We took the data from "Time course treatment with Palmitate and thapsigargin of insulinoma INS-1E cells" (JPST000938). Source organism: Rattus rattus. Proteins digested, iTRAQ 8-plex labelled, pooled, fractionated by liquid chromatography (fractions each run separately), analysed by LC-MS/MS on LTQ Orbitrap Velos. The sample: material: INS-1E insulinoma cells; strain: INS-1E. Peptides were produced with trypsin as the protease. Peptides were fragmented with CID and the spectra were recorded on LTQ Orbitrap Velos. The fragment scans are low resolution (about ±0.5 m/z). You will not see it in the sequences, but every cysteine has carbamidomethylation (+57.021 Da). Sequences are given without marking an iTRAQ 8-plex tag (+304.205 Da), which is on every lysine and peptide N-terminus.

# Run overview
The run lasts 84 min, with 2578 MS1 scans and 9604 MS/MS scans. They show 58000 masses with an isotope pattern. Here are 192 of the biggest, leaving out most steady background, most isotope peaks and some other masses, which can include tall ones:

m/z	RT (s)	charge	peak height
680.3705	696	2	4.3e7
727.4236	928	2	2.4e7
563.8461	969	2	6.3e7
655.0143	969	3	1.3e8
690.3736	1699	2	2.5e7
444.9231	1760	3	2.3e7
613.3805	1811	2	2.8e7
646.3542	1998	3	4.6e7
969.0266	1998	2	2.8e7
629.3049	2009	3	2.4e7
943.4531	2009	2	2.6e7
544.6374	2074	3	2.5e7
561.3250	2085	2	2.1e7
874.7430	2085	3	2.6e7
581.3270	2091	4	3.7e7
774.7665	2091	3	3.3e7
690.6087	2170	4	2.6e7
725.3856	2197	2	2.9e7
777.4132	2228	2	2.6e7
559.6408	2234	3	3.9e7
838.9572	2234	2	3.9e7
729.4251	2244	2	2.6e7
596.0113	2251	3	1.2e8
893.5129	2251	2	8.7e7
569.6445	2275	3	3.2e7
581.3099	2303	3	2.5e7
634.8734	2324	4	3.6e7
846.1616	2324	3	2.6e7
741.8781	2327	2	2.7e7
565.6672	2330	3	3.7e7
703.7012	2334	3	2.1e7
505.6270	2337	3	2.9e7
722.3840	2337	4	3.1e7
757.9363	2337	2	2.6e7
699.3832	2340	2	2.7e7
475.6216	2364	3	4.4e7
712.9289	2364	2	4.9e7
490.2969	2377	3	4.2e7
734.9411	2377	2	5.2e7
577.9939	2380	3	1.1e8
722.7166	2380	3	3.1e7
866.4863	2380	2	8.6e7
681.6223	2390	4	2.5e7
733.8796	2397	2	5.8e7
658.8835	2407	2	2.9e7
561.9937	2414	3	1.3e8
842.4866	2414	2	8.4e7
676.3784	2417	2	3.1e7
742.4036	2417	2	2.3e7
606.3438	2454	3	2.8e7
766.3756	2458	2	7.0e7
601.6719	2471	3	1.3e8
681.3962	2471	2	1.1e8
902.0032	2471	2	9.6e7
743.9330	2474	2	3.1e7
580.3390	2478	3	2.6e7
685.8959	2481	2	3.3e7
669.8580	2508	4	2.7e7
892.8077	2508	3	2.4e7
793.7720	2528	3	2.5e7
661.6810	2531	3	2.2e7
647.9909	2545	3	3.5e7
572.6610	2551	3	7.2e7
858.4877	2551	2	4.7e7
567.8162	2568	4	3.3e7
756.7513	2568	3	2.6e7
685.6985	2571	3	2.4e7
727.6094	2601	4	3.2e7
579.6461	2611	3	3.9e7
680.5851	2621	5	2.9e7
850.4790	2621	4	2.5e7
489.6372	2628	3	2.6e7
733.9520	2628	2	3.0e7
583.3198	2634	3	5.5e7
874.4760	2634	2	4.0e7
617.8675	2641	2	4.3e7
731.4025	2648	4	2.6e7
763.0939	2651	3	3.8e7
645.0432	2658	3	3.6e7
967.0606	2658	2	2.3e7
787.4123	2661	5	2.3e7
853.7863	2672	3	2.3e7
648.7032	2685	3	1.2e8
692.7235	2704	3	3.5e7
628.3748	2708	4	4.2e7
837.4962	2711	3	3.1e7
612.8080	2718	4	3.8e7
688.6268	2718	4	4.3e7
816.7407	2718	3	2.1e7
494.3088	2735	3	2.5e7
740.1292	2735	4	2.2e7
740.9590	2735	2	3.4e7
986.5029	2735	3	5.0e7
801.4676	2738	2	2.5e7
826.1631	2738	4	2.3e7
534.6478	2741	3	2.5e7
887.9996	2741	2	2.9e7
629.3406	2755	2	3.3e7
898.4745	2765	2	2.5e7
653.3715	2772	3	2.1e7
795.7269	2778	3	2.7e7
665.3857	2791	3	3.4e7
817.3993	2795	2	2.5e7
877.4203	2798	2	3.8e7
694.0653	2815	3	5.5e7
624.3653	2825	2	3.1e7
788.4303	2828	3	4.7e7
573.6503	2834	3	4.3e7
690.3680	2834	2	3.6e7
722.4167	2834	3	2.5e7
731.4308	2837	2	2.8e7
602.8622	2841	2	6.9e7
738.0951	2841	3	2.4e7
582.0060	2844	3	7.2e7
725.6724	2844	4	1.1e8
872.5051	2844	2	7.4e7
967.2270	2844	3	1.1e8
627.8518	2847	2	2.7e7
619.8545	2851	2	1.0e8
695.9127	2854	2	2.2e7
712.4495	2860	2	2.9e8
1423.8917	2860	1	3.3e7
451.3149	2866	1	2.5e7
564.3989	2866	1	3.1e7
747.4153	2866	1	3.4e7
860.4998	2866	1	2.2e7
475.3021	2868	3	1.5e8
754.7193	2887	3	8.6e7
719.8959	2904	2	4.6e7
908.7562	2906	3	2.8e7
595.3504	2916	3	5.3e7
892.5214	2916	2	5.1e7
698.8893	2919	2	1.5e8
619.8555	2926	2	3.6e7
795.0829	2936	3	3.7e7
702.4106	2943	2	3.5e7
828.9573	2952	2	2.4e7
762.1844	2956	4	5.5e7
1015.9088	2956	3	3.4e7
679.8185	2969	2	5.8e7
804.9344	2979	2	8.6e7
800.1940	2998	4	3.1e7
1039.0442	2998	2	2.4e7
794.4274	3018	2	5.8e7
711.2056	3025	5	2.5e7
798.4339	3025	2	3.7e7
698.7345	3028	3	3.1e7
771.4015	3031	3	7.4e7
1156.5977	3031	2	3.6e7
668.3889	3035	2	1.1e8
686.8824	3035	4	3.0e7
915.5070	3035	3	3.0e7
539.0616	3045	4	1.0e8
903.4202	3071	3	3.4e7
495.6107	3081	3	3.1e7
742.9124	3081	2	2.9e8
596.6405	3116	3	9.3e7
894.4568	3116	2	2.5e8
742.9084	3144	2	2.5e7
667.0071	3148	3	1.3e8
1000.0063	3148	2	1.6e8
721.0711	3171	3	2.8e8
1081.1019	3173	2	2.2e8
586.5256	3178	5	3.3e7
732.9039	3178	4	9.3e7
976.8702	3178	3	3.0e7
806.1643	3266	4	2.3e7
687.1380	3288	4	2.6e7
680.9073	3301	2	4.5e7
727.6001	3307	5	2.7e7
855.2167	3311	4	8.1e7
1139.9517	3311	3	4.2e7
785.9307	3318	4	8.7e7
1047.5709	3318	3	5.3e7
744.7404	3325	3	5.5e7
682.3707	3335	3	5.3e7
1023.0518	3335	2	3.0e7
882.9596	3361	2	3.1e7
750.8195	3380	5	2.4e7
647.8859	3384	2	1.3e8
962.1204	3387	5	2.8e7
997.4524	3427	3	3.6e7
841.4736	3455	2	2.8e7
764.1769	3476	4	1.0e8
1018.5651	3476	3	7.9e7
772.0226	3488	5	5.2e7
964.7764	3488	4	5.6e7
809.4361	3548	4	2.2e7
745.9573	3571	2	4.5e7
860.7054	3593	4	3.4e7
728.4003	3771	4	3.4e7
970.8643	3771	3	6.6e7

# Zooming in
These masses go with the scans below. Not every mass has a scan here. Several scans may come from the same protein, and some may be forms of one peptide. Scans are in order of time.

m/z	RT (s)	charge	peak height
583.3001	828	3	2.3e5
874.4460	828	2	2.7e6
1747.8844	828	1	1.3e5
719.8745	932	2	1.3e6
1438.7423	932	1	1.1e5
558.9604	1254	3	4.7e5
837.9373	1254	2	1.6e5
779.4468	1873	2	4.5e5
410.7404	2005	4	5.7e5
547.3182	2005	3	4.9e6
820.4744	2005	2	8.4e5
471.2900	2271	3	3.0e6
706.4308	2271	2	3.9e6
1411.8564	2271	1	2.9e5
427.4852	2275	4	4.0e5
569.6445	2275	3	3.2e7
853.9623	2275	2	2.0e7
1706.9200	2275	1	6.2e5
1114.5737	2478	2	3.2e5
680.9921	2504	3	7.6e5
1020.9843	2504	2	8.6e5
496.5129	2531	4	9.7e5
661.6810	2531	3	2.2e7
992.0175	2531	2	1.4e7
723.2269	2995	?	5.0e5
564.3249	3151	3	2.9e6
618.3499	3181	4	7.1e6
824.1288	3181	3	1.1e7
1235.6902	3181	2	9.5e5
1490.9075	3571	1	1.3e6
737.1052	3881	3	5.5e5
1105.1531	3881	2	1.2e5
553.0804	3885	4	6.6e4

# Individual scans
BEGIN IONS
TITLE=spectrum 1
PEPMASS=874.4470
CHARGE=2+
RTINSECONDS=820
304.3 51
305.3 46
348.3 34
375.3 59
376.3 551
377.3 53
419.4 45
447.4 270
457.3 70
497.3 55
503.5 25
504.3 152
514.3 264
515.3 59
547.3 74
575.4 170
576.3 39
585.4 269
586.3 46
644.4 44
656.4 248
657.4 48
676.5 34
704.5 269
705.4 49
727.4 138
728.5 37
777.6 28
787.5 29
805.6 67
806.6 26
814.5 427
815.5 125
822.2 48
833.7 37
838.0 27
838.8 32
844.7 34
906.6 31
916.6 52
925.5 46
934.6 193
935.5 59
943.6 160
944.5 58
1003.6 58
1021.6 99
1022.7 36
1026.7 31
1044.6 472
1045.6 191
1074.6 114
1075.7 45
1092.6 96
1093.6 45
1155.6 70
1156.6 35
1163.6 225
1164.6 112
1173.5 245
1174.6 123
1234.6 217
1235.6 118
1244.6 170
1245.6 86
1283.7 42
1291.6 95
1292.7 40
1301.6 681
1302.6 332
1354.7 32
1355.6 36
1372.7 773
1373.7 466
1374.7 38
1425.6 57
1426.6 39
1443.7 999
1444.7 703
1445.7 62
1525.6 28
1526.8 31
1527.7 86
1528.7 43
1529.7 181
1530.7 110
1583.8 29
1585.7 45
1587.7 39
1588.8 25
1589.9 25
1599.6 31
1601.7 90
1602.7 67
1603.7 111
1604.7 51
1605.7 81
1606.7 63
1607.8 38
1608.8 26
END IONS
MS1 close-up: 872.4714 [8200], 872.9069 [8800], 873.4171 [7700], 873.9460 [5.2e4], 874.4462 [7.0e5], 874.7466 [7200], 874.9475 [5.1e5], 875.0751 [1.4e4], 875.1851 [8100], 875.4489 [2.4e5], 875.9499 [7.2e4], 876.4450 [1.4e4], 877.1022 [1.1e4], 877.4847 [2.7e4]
Peak identities:
457.3: y4
514.3: y5 +G
585.4: y6 +A
656.4: y7 +A
727.4: y8 +A
814.5: y9 +S
943.6: y10 +E
1044.6: y11 +T
1173.5: y12 +E
1244.6: y13 +A
1301.6: y14 +G
1372.7: y15 +A
376.3: b1 +A
447.4: b2 +A
504.3: b3 +G
575.4: b4 +A
704.5: b5 +E
805.6: b6 +T
934.6: b7 +E
1021.6: b8 +S
1092.6: b9 +A
1163.6: b10 +A
1234.6: b11 +A
1291.6: b12 +G
497.3: y5-NH3
925.5: y10-H2O
1155.6: y12-H2O
1283.7: y14-H2O
1354.7: y15-H2O
1355.6: y15-NH3
787.5: b6-H2O
916.6: b7-H2O
1003.6: b8-H2O
1074.6: b9-H2O
348.3: a1
419.4: a2
547.3: a4
676.5: a5
906.6: a7
377.3: b1 M+1
515.3: y5 M+1
576.3: b4 M+1
586.3: y6 M+1
657.4: y7 M+1
705.4: b5 M+1
728.5: y8 M+1
806.6: b6 M+1
815.5: y9 M+1
935.5: b7 M+1
944.5: y10 M+1
1022.7: b8 M+1
1045.6: y11 M+1
1075.7: b9-H2O M+1
1093.6: b9 M+1
1164.6: b10 M+1
1174.6: y12 M+1
1235.6: b11 M+1
1245.6: y13 M+1
1292.7: b12 M+1
1302.6: y14 M+1
1373.7: y15 M+1
Best match: AAGAETESAAAGPQGR 99%
Protein: Sedoheptulokinase (Shpk, A6HGI8, Rattus norvegicus)

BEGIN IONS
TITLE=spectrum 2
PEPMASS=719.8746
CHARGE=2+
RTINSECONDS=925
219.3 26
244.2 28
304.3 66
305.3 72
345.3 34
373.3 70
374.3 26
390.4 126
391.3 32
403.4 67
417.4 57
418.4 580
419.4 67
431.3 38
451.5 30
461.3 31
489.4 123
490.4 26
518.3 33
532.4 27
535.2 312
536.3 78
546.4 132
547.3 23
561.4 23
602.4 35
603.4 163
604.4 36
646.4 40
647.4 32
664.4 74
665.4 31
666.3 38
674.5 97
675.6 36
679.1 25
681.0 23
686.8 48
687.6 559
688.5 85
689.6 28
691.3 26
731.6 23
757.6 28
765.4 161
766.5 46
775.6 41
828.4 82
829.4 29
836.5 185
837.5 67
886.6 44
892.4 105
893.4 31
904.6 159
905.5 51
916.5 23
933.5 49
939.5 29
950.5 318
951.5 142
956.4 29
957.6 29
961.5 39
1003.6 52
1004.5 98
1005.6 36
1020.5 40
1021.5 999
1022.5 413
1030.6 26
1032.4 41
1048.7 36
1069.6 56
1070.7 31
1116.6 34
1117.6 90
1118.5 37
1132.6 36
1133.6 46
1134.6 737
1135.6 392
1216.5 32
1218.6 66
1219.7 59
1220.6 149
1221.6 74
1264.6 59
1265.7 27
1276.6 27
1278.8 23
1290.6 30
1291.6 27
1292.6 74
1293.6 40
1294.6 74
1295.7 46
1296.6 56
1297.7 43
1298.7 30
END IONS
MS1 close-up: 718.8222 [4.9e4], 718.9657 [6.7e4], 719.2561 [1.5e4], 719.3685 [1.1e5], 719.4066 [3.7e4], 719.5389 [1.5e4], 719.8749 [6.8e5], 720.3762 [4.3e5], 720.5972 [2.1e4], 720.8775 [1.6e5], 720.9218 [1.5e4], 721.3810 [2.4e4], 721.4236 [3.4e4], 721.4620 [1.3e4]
Peak identities:
304.3: y2 +ER
535.2: y5 +GSS
664.4: y6 +E
765.4: y7 +T
836.5: y8 +A
950.5: y9 +N
1021.5: y10 +A
418.4: b1 +I
489.4: b2 +A
603.4: b3 +N
674.5: b4 +A
775.6: b5 +T
904.6: b6 +E
961.5: b7 +G
1048.7: b8 +S
373.3: y3-H2O
518.3: y5-NH3
933.5: y9-NH3
1003.6: y10-H2O
1004.5: y10-NH3
757.6: b5-H2O
886.6: b6-H2O
1030.6: b8-H2O
1117.6: b9-H2O
390.4: a1
419.4: b1 M+1
490.4: b2 M+1
536.3: y5 M+1
604.4: b3 M+1
665.4: y6 M+1
675.6: b4 M+1
766.5: y7 M+1
837.5: y8 M+1
905.5: b6 M+1
951.5: y9 M+1
1005.6: y10-NH3 M+1
1022.5: y10 M+1
Best match: IANATEGSSER 99%
Protein: a variant or close relative of Poly(rC) binding protein 2 (Pcbp2, A0A8I6AP00, Rattus norvegicus)

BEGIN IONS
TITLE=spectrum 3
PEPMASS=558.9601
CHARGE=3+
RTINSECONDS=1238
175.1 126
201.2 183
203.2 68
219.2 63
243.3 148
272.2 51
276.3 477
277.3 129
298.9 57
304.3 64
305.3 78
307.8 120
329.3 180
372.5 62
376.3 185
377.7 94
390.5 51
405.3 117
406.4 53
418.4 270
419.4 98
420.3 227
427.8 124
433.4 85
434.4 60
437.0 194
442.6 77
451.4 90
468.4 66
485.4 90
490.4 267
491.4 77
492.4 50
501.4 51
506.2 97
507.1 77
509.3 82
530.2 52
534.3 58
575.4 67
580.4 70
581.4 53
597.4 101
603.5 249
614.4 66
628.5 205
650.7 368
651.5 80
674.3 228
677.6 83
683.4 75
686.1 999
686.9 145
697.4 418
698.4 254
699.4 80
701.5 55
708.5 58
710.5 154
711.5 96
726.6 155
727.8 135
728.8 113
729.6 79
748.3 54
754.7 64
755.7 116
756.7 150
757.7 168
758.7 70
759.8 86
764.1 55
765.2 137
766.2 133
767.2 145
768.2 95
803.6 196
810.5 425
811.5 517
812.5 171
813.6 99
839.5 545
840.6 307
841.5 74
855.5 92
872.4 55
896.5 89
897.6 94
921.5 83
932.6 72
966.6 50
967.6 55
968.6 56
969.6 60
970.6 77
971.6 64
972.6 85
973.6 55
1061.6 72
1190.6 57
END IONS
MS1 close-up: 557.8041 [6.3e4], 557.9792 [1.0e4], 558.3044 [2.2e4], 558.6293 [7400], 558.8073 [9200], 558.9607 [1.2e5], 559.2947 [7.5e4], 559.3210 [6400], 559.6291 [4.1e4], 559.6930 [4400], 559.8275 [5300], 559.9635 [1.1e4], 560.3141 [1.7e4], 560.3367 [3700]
Peak identities:
175.1: y1 +R
272.2: y2 +P
329.3: y3 +G
485.4: y4 +R
243.3: y4^2+
614.4: y5 +E
307.8: y5^2+
372.5: y6^2+ +E
872.4: y7 +E
437.0: y7^2+
501.4: y8^2+ +E
650.7: y12^2+
376.3: b1 +A
433.4: b2 +G
490.4: b3 +G
603.5: b4 +L
803.6: b6 +AE
932.6: b7 +E
1061.6: b8 +E
1190.6: b9 +E
674.3: b10^2+ +R
468.4: y4-NH3
597.4: y5-NH3
855.5: y7-NH3
405.3: a2
491.4: b3 M+1
Best match: AGGLAEEEERGPR 99%
Protein: Regulatory factor X5 (Rfx5, A0ABK0L0N8, Rattus norvegicus)

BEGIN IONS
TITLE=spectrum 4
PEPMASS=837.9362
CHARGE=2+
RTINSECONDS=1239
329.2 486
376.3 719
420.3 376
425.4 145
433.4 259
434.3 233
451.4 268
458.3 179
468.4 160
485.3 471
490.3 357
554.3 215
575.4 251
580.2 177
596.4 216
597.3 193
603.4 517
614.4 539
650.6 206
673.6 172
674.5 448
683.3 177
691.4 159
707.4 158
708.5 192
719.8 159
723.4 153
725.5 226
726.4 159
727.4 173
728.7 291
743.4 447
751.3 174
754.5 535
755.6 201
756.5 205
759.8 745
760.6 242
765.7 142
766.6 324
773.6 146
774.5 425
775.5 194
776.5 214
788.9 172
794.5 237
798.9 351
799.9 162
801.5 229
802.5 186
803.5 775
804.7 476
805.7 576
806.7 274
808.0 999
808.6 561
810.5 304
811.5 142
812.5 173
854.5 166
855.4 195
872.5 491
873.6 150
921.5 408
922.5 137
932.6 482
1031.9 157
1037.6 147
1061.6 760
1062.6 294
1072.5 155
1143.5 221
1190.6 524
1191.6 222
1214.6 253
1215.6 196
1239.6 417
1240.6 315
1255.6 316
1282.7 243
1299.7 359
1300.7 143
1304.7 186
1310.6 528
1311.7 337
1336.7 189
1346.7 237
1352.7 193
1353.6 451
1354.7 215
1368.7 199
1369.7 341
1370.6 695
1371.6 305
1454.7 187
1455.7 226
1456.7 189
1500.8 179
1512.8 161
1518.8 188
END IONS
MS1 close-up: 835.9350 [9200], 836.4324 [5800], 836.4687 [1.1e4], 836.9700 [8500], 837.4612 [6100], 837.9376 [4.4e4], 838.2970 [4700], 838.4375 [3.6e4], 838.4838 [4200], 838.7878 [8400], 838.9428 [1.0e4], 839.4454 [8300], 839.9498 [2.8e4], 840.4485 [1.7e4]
Same neutral mass as scan 3, in a different charge state and at about the same time. Recurring here: that scan's b7, b8, b9, y3, y4, y5, y7 and y12^2+.
Peak identities:
329.2: y3 +GPR
485.3: y4 +R
614.4: y5 +E
743.4: y6 +E
872.5: y7 +E
1072.5: y9 +AE
1299.7: y12 +GGL
650.6: y12^2+
376.3: b1 +A
433.4: b2 +G
490.3: b3 +G
603.4: b4 +L
674.5: b5 +A
803.5: b6 +E
932.6: b7 +E
1061.6: b8 +E
1190.6: b9 +E
1346.7: b10 +R
1500.8: b12 +GP
468.4: y4-NH3
596.4: y5-H2O
855.4: y7-NH3
1282.7: y12-NH3
575.4: a4
873.6: y7 M+1
1062.6: b8 M+1
1191.6: b9 M+1
1300.7: y12 M+1
Best match: AGGLAEEEERGPR 99%
Protein: Regulatory factor X5 (Rfx5, A0ABK0L0N8, Rattus norvegicus)

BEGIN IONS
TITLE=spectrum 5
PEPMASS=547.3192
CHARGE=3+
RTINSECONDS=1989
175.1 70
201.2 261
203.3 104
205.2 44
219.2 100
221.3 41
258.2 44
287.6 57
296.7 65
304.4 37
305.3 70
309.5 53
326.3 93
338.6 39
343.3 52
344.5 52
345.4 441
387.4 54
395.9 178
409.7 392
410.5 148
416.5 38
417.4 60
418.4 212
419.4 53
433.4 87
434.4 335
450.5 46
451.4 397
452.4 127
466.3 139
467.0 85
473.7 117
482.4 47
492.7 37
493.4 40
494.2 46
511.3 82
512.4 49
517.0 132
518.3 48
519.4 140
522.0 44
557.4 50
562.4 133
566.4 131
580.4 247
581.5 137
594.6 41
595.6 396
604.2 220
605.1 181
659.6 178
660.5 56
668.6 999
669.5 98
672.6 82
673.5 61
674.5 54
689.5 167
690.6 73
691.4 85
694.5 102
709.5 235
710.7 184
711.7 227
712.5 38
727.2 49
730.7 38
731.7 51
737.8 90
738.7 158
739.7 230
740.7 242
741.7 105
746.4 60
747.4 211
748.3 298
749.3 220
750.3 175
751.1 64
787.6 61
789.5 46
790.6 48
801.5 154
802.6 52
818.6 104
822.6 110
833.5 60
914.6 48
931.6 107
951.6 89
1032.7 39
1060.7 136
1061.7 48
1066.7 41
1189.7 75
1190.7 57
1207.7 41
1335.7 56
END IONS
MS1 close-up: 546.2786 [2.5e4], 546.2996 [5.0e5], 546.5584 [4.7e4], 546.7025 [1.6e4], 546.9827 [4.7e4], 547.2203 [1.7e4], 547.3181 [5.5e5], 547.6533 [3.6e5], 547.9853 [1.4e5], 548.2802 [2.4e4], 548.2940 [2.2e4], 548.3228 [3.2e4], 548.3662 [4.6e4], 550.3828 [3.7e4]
Peak identities:
451.4: y1 +K
580.4: y2 +E
709.5: y3 +E
822.6: y4 +I
951.6: y5 +E
1066.7: y6 +D
418.4: b1 +L
689.5: b3 +RD
345.4: b3^2+
818.6: b4 +E
409.7: b4^2+
931.6: b5 +I
466.3: b5^2+
1060.7: b6 +E
1189.7: b7 +E
595.6: b7^2+
433.4: y1-H2O
434.4: y1-NH3
562.4: y2-H2O
691.4: y3-H2O
557.4: b2-NH3
672.6: b3-NH3
801.5: b4-NH3
914.6: b5-NH3
419.4: b1 M+1
452.4: y1 M+1
690.6: b3 M+1
802.6: b4-NH3 M+1
1061.7: b6 M+1
1190.7: b7 M+1
Best match: LRDEIEEK 99%
Protein: Kinesin heavy chain isoform 5C (Kif5c, P56536, Rattus norvegicus)

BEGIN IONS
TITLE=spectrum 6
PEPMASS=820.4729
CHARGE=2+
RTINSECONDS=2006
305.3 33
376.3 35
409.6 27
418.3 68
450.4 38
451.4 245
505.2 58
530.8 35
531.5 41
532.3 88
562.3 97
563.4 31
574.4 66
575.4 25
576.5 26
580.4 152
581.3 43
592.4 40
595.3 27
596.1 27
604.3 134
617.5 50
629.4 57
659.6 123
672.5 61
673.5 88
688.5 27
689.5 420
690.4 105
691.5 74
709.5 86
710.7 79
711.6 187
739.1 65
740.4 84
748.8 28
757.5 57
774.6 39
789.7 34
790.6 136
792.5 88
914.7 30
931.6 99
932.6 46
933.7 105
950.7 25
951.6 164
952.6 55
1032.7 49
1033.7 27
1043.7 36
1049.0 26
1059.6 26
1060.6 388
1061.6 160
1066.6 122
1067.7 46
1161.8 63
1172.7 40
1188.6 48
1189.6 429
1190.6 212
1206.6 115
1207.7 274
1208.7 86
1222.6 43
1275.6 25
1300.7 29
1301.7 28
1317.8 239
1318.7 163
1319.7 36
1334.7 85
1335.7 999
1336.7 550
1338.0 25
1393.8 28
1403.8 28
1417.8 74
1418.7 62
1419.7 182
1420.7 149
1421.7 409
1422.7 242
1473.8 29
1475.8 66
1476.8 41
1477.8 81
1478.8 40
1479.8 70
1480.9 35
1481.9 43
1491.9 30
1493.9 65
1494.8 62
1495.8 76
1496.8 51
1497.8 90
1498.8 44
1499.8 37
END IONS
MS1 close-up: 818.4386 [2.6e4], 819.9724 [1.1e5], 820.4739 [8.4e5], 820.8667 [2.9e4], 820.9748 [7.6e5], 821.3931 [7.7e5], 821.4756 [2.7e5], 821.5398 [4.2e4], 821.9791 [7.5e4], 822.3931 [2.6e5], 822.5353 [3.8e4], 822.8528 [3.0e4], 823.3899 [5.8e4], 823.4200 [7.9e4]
Same neutral mass as scan 5, in a different charge state and at about the same time. The peaks in common include that scan's b5, b6, b7, y1, y2, y3, y5 and y6.
Peak identities:
451.4: y1 +K
580.4: y2 +E
709.5: y3 +E
951.6: y5 +EI
1066.6: y6 +D
418.3: b1 +L
574.4: b2 +R
689.5: b3 +D
931.6: b5 +EI
1060.6: b6 +E
1189.6: b7 +E
562.3: y2-H2O
933.7: y5-H2O
672.5: b3-NH3
1043.7: b6-NH3
1172.7: b7-NH3
1032.7: a6
575.4: b2 M+1
581.3: y2 M+1
690.4: b3 M+1
932.6: b5 M+1
952.6: y5 M+1
1061.6: b6 M+1
1067.7: y6 M+1
1190.6: b7 M+1
Best match: LRDEIEEK 99%
Protein: Kinesin heavy chain isoform 5C (Kif5c, P56536, Rattus norvegicus)

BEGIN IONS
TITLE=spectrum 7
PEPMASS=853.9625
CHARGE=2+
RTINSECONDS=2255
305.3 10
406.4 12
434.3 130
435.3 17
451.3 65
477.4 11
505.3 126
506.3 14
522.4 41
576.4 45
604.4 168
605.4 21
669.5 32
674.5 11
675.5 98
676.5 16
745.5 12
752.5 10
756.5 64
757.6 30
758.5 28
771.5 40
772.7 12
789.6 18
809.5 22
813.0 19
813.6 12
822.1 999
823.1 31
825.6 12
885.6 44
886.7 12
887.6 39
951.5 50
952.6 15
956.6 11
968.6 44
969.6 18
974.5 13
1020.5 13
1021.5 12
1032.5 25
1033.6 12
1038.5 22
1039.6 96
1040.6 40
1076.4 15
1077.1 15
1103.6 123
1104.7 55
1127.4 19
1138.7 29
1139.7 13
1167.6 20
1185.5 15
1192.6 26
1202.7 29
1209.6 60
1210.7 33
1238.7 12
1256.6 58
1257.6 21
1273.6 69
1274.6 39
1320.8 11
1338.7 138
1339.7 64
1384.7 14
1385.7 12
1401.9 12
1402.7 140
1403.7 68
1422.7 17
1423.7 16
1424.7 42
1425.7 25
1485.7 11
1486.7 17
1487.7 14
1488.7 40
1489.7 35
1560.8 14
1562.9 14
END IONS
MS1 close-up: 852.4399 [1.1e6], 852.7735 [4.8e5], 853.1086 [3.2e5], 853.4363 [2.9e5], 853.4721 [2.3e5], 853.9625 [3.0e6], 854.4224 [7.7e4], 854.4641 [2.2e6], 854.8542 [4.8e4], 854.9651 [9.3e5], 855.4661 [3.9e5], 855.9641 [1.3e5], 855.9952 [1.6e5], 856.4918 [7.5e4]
Peak identities:
451.3: y1 +K
522.4: y2 +A
669.5: y3 +F
756.5: y4 +S
885.6: y5 +E
1032.5: y6 +M(+15.99)
1103.6: y7 +A
1202.7: y8 +V
1273.6: y9 +A
434.3: b1 +E
505.3: b2 +A
604.4: b3 +V
675.5: b4 +A
951.5: b6 +M(+15.99)E
1038.5: b7 +S
1167.6: b8-H2O
576.4: a3
435.3: b1 M+1
506.3: b2 M+1
605.4: b3 M+1
676.5: b4 M+1
757.6: y4 M+1
886.7: y5 M+1
952.6: b6 M+1
1033.6: y6 M+1
1104.7: y7 M+1
1274.6: y9 M+1
Best match: EAVAM(+15.99)ESFAK 99%
Protein: T-complex protein 1 subunit beta (Cct2, Q5XIM9, Rattus norvegicus)

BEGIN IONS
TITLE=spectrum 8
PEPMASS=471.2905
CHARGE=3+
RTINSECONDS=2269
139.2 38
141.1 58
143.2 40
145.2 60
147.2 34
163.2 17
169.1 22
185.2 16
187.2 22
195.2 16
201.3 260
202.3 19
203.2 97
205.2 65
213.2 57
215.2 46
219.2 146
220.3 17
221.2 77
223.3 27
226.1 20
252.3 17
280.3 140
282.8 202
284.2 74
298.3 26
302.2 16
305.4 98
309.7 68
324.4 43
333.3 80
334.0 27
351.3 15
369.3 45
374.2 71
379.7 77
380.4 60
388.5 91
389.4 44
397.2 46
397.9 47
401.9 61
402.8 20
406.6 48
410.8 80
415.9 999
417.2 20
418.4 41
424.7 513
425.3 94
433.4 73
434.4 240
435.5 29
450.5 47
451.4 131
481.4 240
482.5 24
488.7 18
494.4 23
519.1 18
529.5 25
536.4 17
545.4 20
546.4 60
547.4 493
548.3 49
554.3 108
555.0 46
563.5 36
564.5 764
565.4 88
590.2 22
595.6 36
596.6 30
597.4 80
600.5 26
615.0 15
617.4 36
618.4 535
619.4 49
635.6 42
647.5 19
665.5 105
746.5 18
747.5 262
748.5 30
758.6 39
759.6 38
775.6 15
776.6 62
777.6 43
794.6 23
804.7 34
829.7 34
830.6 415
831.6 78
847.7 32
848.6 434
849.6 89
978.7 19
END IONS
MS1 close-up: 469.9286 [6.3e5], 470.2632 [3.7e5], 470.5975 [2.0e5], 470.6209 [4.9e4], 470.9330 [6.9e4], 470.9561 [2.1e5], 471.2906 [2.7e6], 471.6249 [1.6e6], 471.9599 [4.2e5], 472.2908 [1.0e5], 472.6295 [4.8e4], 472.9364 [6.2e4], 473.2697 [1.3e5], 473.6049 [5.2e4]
Peak identities:
451.4: y1 +K
564.5: y2 +I
282.8: y2^2+
665.5: y3 +T
333.3: y3^2+
794.6: y4 +E
397.9: y4^2+
978.7: y6 +LA
547.4: b2 +EL
618.4: b3 +A
747.5: b4 +E
848.6: b5 +T
424.7: b5^2+
546.4: y2-H2O
529.5: b2-H2O
600.5: b3-H2O
830.6: b5-H2O
415.9: b5-H2O^2+
434.4: b1 or y1-NH3
548.3: b2 M+1
565.4: y2 M+1
619.4: b3 M+1
748.5: b4 M+1
831.6: b5-H2O M+1
849.6: b5 M+1
Best match: ELAETIK 99%
Protein: DNA mismatch repair protein (Msh6, D4A0U9, Rattus norvegicus)

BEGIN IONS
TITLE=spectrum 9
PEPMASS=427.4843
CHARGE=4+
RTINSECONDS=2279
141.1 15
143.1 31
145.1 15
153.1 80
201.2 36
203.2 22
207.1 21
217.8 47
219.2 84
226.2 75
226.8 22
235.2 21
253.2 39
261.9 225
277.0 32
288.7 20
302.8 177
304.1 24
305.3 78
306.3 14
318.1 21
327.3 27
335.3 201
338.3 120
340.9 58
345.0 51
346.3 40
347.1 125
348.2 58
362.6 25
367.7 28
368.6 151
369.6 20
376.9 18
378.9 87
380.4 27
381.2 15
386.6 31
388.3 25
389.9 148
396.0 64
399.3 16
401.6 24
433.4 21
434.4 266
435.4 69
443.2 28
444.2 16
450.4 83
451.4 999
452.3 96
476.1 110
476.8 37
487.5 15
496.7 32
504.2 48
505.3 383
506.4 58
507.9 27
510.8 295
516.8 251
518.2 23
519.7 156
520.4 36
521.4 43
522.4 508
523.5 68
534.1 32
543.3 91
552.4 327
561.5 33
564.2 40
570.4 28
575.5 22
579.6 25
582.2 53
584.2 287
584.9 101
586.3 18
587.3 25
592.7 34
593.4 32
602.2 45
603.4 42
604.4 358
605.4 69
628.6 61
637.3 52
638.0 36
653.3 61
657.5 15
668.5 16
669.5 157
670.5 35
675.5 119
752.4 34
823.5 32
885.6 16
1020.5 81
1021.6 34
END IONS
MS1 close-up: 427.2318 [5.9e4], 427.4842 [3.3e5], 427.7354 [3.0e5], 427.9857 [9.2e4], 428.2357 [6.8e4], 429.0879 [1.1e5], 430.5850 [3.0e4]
The same neutral mass as scan 7, in a different charge state and at about the same time. The peaks in common include scan 7's b1, b2, b3, b4, y1, y2, y3 and y5.
Peak identities:
451.4: y1 +K
522.4: y2 +A
261.9: y2^2+
669.5: y3 +F
335.3: y3^2+
378.9: y4^2+ +S
885.6: y5 +E
516.8: y6^2+ +M(+15.99)
552.4: y7^2+ +A
434.4: b1 +E
505.3: b2 +A
604.4: b3 +V
302.8: b3^2+
675.5: b4 +A
338.3: b4^2+
476.1: b6^2+ +M(+15.99)E
519.7: b7^2+ +S
433.4: y1-H2O
543.3: y7-H2O^2+
1020.5: b7-H2O
510.8: b7-H2O^2+
435.4: b1 M+1
452.3: y1 M+1
506.4: b2 M+1
523.5: y2 M+1
605.4: b3 M+1
670.5: y3 M+1
1021.6: b7-H2O M+1
Best match: EAVAM(+15.99)ESFAK 99%
Protein: T-complex protein 1 subunit beta (Cct2, Q5XIM9, Rattus norvegicus)

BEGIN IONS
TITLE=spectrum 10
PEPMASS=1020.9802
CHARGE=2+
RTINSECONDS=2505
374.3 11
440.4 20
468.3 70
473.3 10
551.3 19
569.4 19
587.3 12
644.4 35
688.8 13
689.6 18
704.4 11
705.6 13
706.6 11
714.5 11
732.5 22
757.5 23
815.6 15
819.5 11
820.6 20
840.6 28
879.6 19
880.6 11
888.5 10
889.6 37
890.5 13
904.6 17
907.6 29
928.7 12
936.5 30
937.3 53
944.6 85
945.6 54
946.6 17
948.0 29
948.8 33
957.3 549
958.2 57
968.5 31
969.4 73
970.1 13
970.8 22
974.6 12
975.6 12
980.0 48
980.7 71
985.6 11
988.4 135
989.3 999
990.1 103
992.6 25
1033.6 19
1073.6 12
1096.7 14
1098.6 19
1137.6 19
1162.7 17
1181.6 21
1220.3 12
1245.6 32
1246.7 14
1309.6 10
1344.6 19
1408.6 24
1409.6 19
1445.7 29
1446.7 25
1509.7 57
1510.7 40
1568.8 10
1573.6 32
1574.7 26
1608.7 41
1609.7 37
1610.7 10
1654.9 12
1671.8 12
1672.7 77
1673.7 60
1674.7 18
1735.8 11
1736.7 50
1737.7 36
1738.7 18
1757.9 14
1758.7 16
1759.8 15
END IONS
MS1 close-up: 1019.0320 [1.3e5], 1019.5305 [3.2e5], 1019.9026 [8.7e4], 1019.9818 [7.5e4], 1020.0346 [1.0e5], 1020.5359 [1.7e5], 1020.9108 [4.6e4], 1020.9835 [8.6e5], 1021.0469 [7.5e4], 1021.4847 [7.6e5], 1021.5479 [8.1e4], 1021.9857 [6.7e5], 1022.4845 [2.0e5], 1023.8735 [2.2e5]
Peak identities:
644.4: y7
757.5: y8 +L
1573.6: y14
468.3: b1 +Y
732.5: b3 +TY
980.7: a5
1574.7: y14 M+1
Best match: YTYM(+15.99)EEM(+15.99)LGNVAGAR 90%
Protein: Crooked neck-like protein 1 (Crnkl1, P63155, Rattus norvegicus)

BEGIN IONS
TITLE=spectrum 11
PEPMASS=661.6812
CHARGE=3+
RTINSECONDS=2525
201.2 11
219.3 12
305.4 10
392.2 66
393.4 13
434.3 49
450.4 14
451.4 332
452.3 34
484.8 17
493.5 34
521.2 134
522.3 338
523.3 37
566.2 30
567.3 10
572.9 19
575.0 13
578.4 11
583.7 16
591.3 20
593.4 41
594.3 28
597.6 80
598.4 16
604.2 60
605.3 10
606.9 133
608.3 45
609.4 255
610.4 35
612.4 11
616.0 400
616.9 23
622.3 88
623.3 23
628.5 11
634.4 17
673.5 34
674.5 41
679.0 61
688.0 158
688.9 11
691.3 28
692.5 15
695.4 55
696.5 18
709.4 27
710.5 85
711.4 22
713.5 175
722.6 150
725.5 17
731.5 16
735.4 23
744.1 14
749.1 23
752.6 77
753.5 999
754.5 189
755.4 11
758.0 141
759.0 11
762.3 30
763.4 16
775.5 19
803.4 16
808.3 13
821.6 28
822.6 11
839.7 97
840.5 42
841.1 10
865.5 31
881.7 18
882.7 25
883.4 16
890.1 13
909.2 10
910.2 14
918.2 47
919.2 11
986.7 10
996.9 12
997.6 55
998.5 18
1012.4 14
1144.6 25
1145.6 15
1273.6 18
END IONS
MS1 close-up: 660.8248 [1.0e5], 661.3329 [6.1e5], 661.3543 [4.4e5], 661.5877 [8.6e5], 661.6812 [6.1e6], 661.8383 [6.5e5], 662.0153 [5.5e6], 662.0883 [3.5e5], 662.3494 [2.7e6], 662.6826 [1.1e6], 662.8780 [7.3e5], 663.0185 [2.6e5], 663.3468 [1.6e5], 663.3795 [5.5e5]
Peak identities:
451.4: y1 +K
522.3: y2 +A
609.4: y3 +S
710.5: y4 +T
839.7: y5 +E
616.0: y8^2+ +PFM(+15.99)
753.5: b4
997.6: b6 +PF
1144.6: b7 +M(+15.99)
688.0: b9^2+ +ET
606.9: y8-H2O^2+
735.4: b4-H2O
679.0: b9-H2O^2+
722.6: b10-H2O^2+
758.0: b11-H2O^2+
452.3: y1 M+1
523.3: y2 M+1
610.4: y3 M+1
711.4: y4 M+1
754.5: b4 M+1
840.5: y5 M+1
998.5: b6 M+1
1145.6: b7 M+1
Best match: EYGVPFM(+15.99)ETSAK 99%
Protein: small monomeric GTPase (Rab37, A0A8I6ALE4, Rattus norvegicus)

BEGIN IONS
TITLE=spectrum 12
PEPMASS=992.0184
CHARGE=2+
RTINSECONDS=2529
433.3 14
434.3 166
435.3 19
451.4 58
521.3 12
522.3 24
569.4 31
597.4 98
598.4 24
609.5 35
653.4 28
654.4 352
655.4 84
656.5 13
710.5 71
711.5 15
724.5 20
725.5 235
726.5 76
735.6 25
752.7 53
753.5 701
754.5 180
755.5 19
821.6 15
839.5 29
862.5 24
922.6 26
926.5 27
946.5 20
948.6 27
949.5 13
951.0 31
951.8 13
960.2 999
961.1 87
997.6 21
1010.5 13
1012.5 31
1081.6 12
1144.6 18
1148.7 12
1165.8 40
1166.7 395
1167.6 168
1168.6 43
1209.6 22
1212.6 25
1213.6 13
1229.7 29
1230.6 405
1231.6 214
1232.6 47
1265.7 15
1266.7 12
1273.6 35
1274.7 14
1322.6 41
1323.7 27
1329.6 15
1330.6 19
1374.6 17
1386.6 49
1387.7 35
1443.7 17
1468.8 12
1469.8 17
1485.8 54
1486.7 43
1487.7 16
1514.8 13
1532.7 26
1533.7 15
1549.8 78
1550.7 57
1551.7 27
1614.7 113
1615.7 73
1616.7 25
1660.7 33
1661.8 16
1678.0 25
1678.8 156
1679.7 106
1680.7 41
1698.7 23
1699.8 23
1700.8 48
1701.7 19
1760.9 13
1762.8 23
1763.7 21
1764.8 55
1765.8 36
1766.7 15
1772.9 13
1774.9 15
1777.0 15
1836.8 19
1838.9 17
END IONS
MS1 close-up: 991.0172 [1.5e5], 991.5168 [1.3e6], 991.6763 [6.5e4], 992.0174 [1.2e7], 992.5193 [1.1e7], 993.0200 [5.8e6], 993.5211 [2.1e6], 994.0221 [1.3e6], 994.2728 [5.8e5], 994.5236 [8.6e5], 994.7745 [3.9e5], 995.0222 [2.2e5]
The same neutral mass as scan 11, at another charge and at about the same time. The peaks in common include scan 11's b4, b6, b7, y1, y2, y3, y4 and y5.
Peak identities:
451.4: y1 +K
522.3: y2 +A
609.5: y3 +S
710.5: y4 +T
839.5: y5 +E
1230.6: y8 +PFM(+15.99)
1549.8: y11 +YGV
434.3: b1 +E
597.4: b2 +Y
654.4: b3 +G
753.5: b4 +V
997.6: b6 +PF
1144.6: b7 +M(+15.99)
1273.6: b8 +E
1532.7: b11 +TSA
1212.6: y8-H2O
735.6: b4-H2O
569.4: a2
725.5: a4
435.3: b1 M+1
598.4: b2 M+1
655.4: b3 M+1
711.5: y4 M+1
754.5: b4 M+1
1231.6: y8 M+1
1274.7: b8 M+1
1533.7: b11 M+1
1550.7: y11 M+1
Best match: EYGVPFM(+15.99)ETSAK 99%
Protein: small monomeric GTPase (Rab37, A0A8I6ALE4, Rattus norvegicus)

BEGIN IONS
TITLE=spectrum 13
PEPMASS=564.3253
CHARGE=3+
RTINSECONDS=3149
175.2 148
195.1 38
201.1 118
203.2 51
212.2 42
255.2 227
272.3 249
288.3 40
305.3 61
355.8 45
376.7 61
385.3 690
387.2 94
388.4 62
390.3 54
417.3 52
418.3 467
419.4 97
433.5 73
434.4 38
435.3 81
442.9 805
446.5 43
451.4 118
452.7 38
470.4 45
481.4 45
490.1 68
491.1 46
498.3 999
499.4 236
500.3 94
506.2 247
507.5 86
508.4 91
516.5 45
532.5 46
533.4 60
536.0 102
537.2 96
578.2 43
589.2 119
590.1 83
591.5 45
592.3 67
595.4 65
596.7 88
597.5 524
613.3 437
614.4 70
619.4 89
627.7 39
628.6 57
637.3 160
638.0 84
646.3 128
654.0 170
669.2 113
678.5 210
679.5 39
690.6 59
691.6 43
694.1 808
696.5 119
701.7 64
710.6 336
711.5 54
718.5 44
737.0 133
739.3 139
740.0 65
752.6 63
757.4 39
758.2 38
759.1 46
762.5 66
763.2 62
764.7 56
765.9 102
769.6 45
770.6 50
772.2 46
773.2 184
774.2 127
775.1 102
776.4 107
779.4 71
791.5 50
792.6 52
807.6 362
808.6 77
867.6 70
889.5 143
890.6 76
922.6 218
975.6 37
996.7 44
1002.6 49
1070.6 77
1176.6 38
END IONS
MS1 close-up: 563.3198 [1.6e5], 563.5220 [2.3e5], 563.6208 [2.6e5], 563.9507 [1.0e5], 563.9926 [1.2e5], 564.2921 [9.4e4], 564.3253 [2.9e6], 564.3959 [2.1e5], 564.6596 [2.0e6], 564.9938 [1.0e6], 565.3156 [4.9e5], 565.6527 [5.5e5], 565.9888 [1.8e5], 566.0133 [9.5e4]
Peak identities:
175.2: y1 +R
272.3: y2 +P
385.3: y3 +L
498.3: y4 +L
613.3: y5 +D
769.6: y6 +R
442.9: y7^2+ +D
507.5: y8^2+ +E
637.3: y10^2+ +FL
418.3: b1 +L
678.5: b3 +FL
807.6: b4 +E
922.6: b5 +D
597.5: b7^2+ +RD
654.0: b8^2+ +L
710.6: b9^2+ +L
759.1: b10^2+ +P
255.2: y2-NH3
481.4: y4-NH3
595.4: y5-H2O
390.3: a1
419.4: b1 M+1
499.4: y4 M+1
614.4: y5 M+1
679.5: b3 M+1
808.6: b4 M+1
Best match: LFLEDRDLLPR 90%
Protein: Single Ig IL-1-related receptor (Sigirr, Q4V892, Rattus norvegicus)

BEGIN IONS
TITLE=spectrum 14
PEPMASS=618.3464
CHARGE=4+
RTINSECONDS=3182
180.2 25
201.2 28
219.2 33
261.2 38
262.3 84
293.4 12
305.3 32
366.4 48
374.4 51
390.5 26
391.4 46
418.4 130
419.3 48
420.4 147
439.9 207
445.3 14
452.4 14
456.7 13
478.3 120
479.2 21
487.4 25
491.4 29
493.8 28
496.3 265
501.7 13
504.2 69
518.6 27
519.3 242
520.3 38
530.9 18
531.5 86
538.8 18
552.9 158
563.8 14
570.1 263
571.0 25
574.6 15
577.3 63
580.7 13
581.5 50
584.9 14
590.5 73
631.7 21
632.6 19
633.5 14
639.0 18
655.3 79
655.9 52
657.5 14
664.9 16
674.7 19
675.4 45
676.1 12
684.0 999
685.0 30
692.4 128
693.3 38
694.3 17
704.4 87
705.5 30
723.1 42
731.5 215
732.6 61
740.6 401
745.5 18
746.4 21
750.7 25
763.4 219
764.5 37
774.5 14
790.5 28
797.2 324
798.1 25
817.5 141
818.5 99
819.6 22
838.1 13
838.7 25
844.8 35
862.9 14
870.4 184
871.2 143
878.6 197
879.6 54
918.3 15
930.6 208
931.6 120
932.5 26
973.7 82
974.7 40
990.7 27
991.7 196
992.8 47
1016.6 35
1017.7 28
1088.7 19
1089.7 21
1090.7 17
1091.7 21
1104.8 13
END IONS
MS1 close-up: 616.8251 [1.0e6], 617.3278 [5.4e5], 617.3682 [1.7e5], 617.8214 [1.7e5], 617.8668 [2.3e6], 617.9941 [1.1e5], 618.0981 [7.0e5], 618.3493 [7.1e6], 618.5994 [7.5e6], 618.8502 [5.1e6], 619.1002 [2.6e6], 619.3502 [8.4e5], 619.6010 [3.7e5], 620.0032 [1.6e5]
Peak identities:
391.4: y3 +SER
478.3: y4 +S
577.3: y5 +V
692.4: y6 +D
763.4: y7 +A
655.3: y9^2+ +NK
684.0: y10^2+ +G
740.6: y11^2+ +L
797.2: y12^2+ +L
870.4: y13^2+ +M(+15.99)
420.4: b1 +D
519.3: b2 +V
731.5: b4 +VI
878.6: b5 +M(+15.99)
439.9: b5^2+
991.7: b6 +L
496.3: b6^2+
552.9: b7^2+ +L
581.5: b8^2+ +G
746.4: y7-NH3
973.7: b6-H2O
491.4: a2
590.5: a3
479.2: y4 M+1
520.3: b2 M+1
693.3: y6 M+1
732.6: b4 M+1
764.5: y7 M+1
879.6: b5 M+1
974.7: b6-H2O M+1
992.8: b6 M+1
Best match: DVVIM(+15.99)LLGNKADVSSER 98%
Protein: small monomeric GTPase (Rab37, A0A8I6ALE4, Rattus norvegicus)

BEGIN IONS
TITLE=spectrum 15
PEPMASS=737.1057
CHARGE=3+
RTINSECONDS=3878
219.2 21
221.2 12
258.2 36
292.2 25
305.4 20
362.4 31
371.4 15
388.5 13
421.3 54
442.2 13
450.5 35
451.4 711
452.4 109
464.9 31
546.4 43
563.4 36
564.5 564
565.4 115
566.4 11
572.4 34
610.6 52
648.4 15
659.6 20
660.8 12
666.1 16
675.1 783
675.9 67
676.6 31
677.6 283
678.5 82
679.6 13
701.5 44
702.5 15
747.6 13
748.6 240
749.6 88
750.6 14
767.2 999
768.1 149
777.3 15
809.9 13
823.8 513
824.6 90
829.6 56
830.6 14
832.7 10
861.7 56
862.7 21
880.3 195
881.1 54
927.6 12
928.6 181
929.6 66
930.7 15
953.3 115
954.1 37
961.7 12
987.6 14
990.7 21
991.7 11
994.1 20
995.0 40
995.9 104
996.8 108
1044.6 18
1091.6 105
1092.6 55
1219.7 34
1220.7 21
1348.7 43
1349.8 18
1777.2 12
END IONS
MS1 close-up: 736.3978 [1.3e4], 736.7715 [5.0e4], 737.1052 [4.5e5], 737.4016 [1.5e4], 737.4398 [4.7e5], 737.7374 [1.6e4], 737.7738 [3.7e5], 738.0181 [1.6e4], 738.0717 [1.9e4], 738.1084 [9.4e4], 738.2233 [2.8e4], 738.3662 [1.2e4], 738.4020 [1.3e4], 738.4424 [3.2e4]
Peak identities:
451.4: y1 +K
564.5: y2 +L
677.6: y3 +I
748.6: y4 +A
861.7: y5 +I
990.7: y6 +E
362.4: b1 +G
572.4: b3 +PI
701.5: b4 +E
829.6: b5 +Q
928.6: b6 +V
464.9: b6^2+
1091.6: b7 +Y
1219.7: b8 +Q
610.6: b8^2+
1348.7: b9 +E
675.1: b9^2+
767.2: b11^2+ +IA
823.8: b12^2+ +I
880.3: b13^2+ +L
659.6: y3-H2O
452.4: y1 M+1
565.4: y2 M+1
678.5: y3 M+1
702.5: b4 M+1
749.6: y4 M+1
830.6: b5 M+1
862.7: y5 M+1
929.6: b6 M+1
991.7: y6 M+1
1092.6: b7 M+1
1220.7: b8 M+1
1349.8: b9 M+1
Best match: GPIEQVYQEIAILK 99%
Protein: Calcium/calmodulin-dependent protein kinase kinase 2 (Camkk2, O88831, Rattus norvegicus)

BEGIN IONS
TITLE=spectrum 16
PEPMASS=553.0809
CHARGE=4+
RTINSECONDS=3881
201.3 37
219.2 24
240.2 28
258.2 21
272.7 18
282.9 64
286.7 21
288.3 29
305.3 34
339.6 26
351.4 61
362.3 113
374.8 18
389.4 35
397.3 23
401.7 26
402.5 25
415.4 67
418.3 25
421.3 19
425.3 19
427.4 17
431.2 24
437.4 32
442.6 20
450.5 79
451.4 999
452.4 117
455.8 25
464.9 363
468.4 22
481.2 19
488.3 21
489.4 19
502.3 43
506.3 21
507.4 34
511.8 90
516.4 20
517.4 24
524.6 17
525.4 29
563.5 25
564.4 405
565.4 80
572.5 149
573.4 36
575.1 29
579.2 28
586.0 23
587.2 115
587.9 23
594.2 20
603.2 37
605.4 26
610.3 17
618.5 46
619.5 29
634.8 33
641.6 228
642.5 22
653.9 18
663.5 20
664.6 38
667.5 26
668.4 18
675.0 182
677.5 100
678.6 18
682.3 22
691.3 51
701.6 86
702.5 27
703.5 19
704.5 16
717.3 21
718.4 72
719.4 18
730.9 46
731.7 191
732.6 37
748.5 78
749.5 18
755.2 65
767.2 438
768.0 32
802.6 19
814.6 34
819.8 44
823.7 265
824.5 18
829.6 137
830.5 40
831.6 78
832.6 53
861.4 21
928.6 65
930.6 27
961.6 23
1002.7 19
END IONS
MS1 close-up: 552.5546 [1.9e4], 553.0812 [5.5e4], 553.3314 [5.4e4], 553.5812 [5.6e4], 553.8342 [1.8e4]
Same neutral mass as scan 15, at another charge and at about the same time. The peaks in common include that scan's b6^2+, b9^2+, b11^2+, b12^2+, y1, y2, y3 and y4.
Peak identities:
451.4: y1 +K
564.4: y2 +L
677.5: y3 +I
748.5: y4 +A
641.6: y8^2+
362.3: b1 +G
572.5: b3 +PI
701.6: b4 +E
829.6: b5 +Q
928.6: b6 +V
464.9: b6^2+
675.0: b9^2+ +YQE
731.7: b10^2+ +I
767.2: b11^2+ +A
823.7: b12^2+ +I
452.4: y1 M+1
565.4: y2 M+1
573.4: b3 M+1
678.6: y3 M+1
702.5: b4 M+1
749.5: y4 M+1
830.5: b5 M+1
Best match: GPIEQVYQEIAILK 99%
Protein: Calcium/calmodulin-dependent protein kinase kinase 2 (Camkk2, O88831, Rattus norvegicus)

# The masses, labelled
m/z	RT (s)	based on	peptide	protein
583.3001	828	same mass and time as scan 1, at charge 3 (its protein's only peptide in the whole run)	AAGAETESAAAGPQGR	Shpk (rests on one peptide)
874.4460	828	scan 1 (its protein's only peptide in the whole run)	AAGAETESAAAGPQGR	Shpk (rests on one peptide)
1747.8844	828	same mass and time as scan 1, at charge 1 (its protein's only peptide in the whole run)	AAGAETESAAAGPQGR	Shpk (rests on one peptide)
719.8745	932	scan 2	IANATEGSSER	a variant or close relative of Pcbp2
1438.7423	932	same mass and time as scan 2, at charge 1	IANATEGSSER	a variant or close relative of Pcbp2
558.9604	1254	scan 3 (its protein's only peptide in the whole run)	AGGLAEEEERGPR	Rfx5 (rests on one peptide)
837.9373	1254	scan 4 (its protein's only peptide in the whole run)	AGGLAEEEERGPR	Rfx5 (rests on one peptide)
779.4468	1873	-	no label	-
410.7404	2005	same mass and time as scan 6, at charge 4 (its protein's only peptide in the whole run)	LRDEIEEK	Kif5c (rests on one peptide)
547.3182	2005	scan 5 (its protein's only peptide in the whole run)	LRDEIEEK	Kif5c (rests on one peptide)
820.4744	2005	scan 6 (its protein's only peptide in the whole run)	LRDEIEEK	Kif5c (rests on one peptide)
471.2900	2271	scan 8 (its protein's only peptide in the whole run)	ELAETIK	Msh6 (rests on one peptide)
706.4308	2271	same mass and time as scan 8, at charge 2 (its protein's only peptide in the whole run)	ELAETIK	Msh6 (rests on one peptide)
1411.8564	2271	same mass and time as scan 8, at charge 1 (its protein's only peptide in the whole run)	ELAETIK	Msh6 (rests on one peptide)
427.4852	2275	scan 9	EAVAM(+15.99)ESFAK	Cct2
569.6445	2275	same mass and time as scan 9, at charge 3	EAVAM(+15.99)ESFAK	Cct2
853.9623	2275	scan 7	EAVAM(+15.99)ESFAK	Cct2
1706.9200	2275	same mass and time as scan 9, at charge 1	EAVAM(+15.99)ESFAK	Cct2
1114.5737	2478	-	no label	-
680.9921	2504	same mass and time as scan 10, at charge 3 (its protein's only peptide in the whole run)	YTYM(+15.99)EEM(+15.99)LGNVAGAR	Crnkl1 (rests on one peptide)
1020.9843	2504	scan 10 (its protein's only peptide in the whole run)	YTYM(+15.99)EEM(+15.99)LGNVAGAR	Crnkl1 (rests on one peptide)
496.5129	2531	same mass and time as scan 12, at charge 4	EYGVPFM(+15.99)ETSAK	Rab37
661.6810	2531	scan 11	EYGVPFM(+15.99)ETSAK	Rab37
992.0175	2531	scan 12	EYGVPFM(+15.99)ETSAK	Rab37
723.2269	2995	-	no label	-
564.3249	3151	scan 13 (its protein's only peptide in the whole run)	LFLEDRDLLPR	Sigirr (rests on one peptide)
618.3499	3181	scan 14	DVVIM(+15.99)LLGNKADVSSER	Rab37
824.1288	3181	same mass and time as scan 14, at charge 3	DVVIM(+15.99)LLGNKADVSSER	Rab37
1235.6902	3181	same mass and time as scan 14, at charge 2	DVVIM(+15.99)LLGNKADVSSER	Rab37
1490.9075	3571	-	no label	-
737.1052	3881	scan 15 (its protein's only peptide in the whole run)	GPIEQVYQEIAILK	Camkk2 (rests on one peptide)
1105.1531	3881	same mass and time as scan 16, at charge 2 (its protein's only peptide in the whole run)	GPIEQVYQEIAILK	Camkk2 (rests on one peptide)
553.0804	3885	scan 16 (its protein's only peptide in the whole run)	GPIEQVYQEIAILK	Camkk2 (rests on one peptide)

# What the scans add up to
- Scans 11, 12 and 14: 2 peptides of small monomeric GTPase (Rab37, A0A8I6ALE4, Rattus norvegicus). These scans cover residues 165-181 and 194-205 of its 253 residues.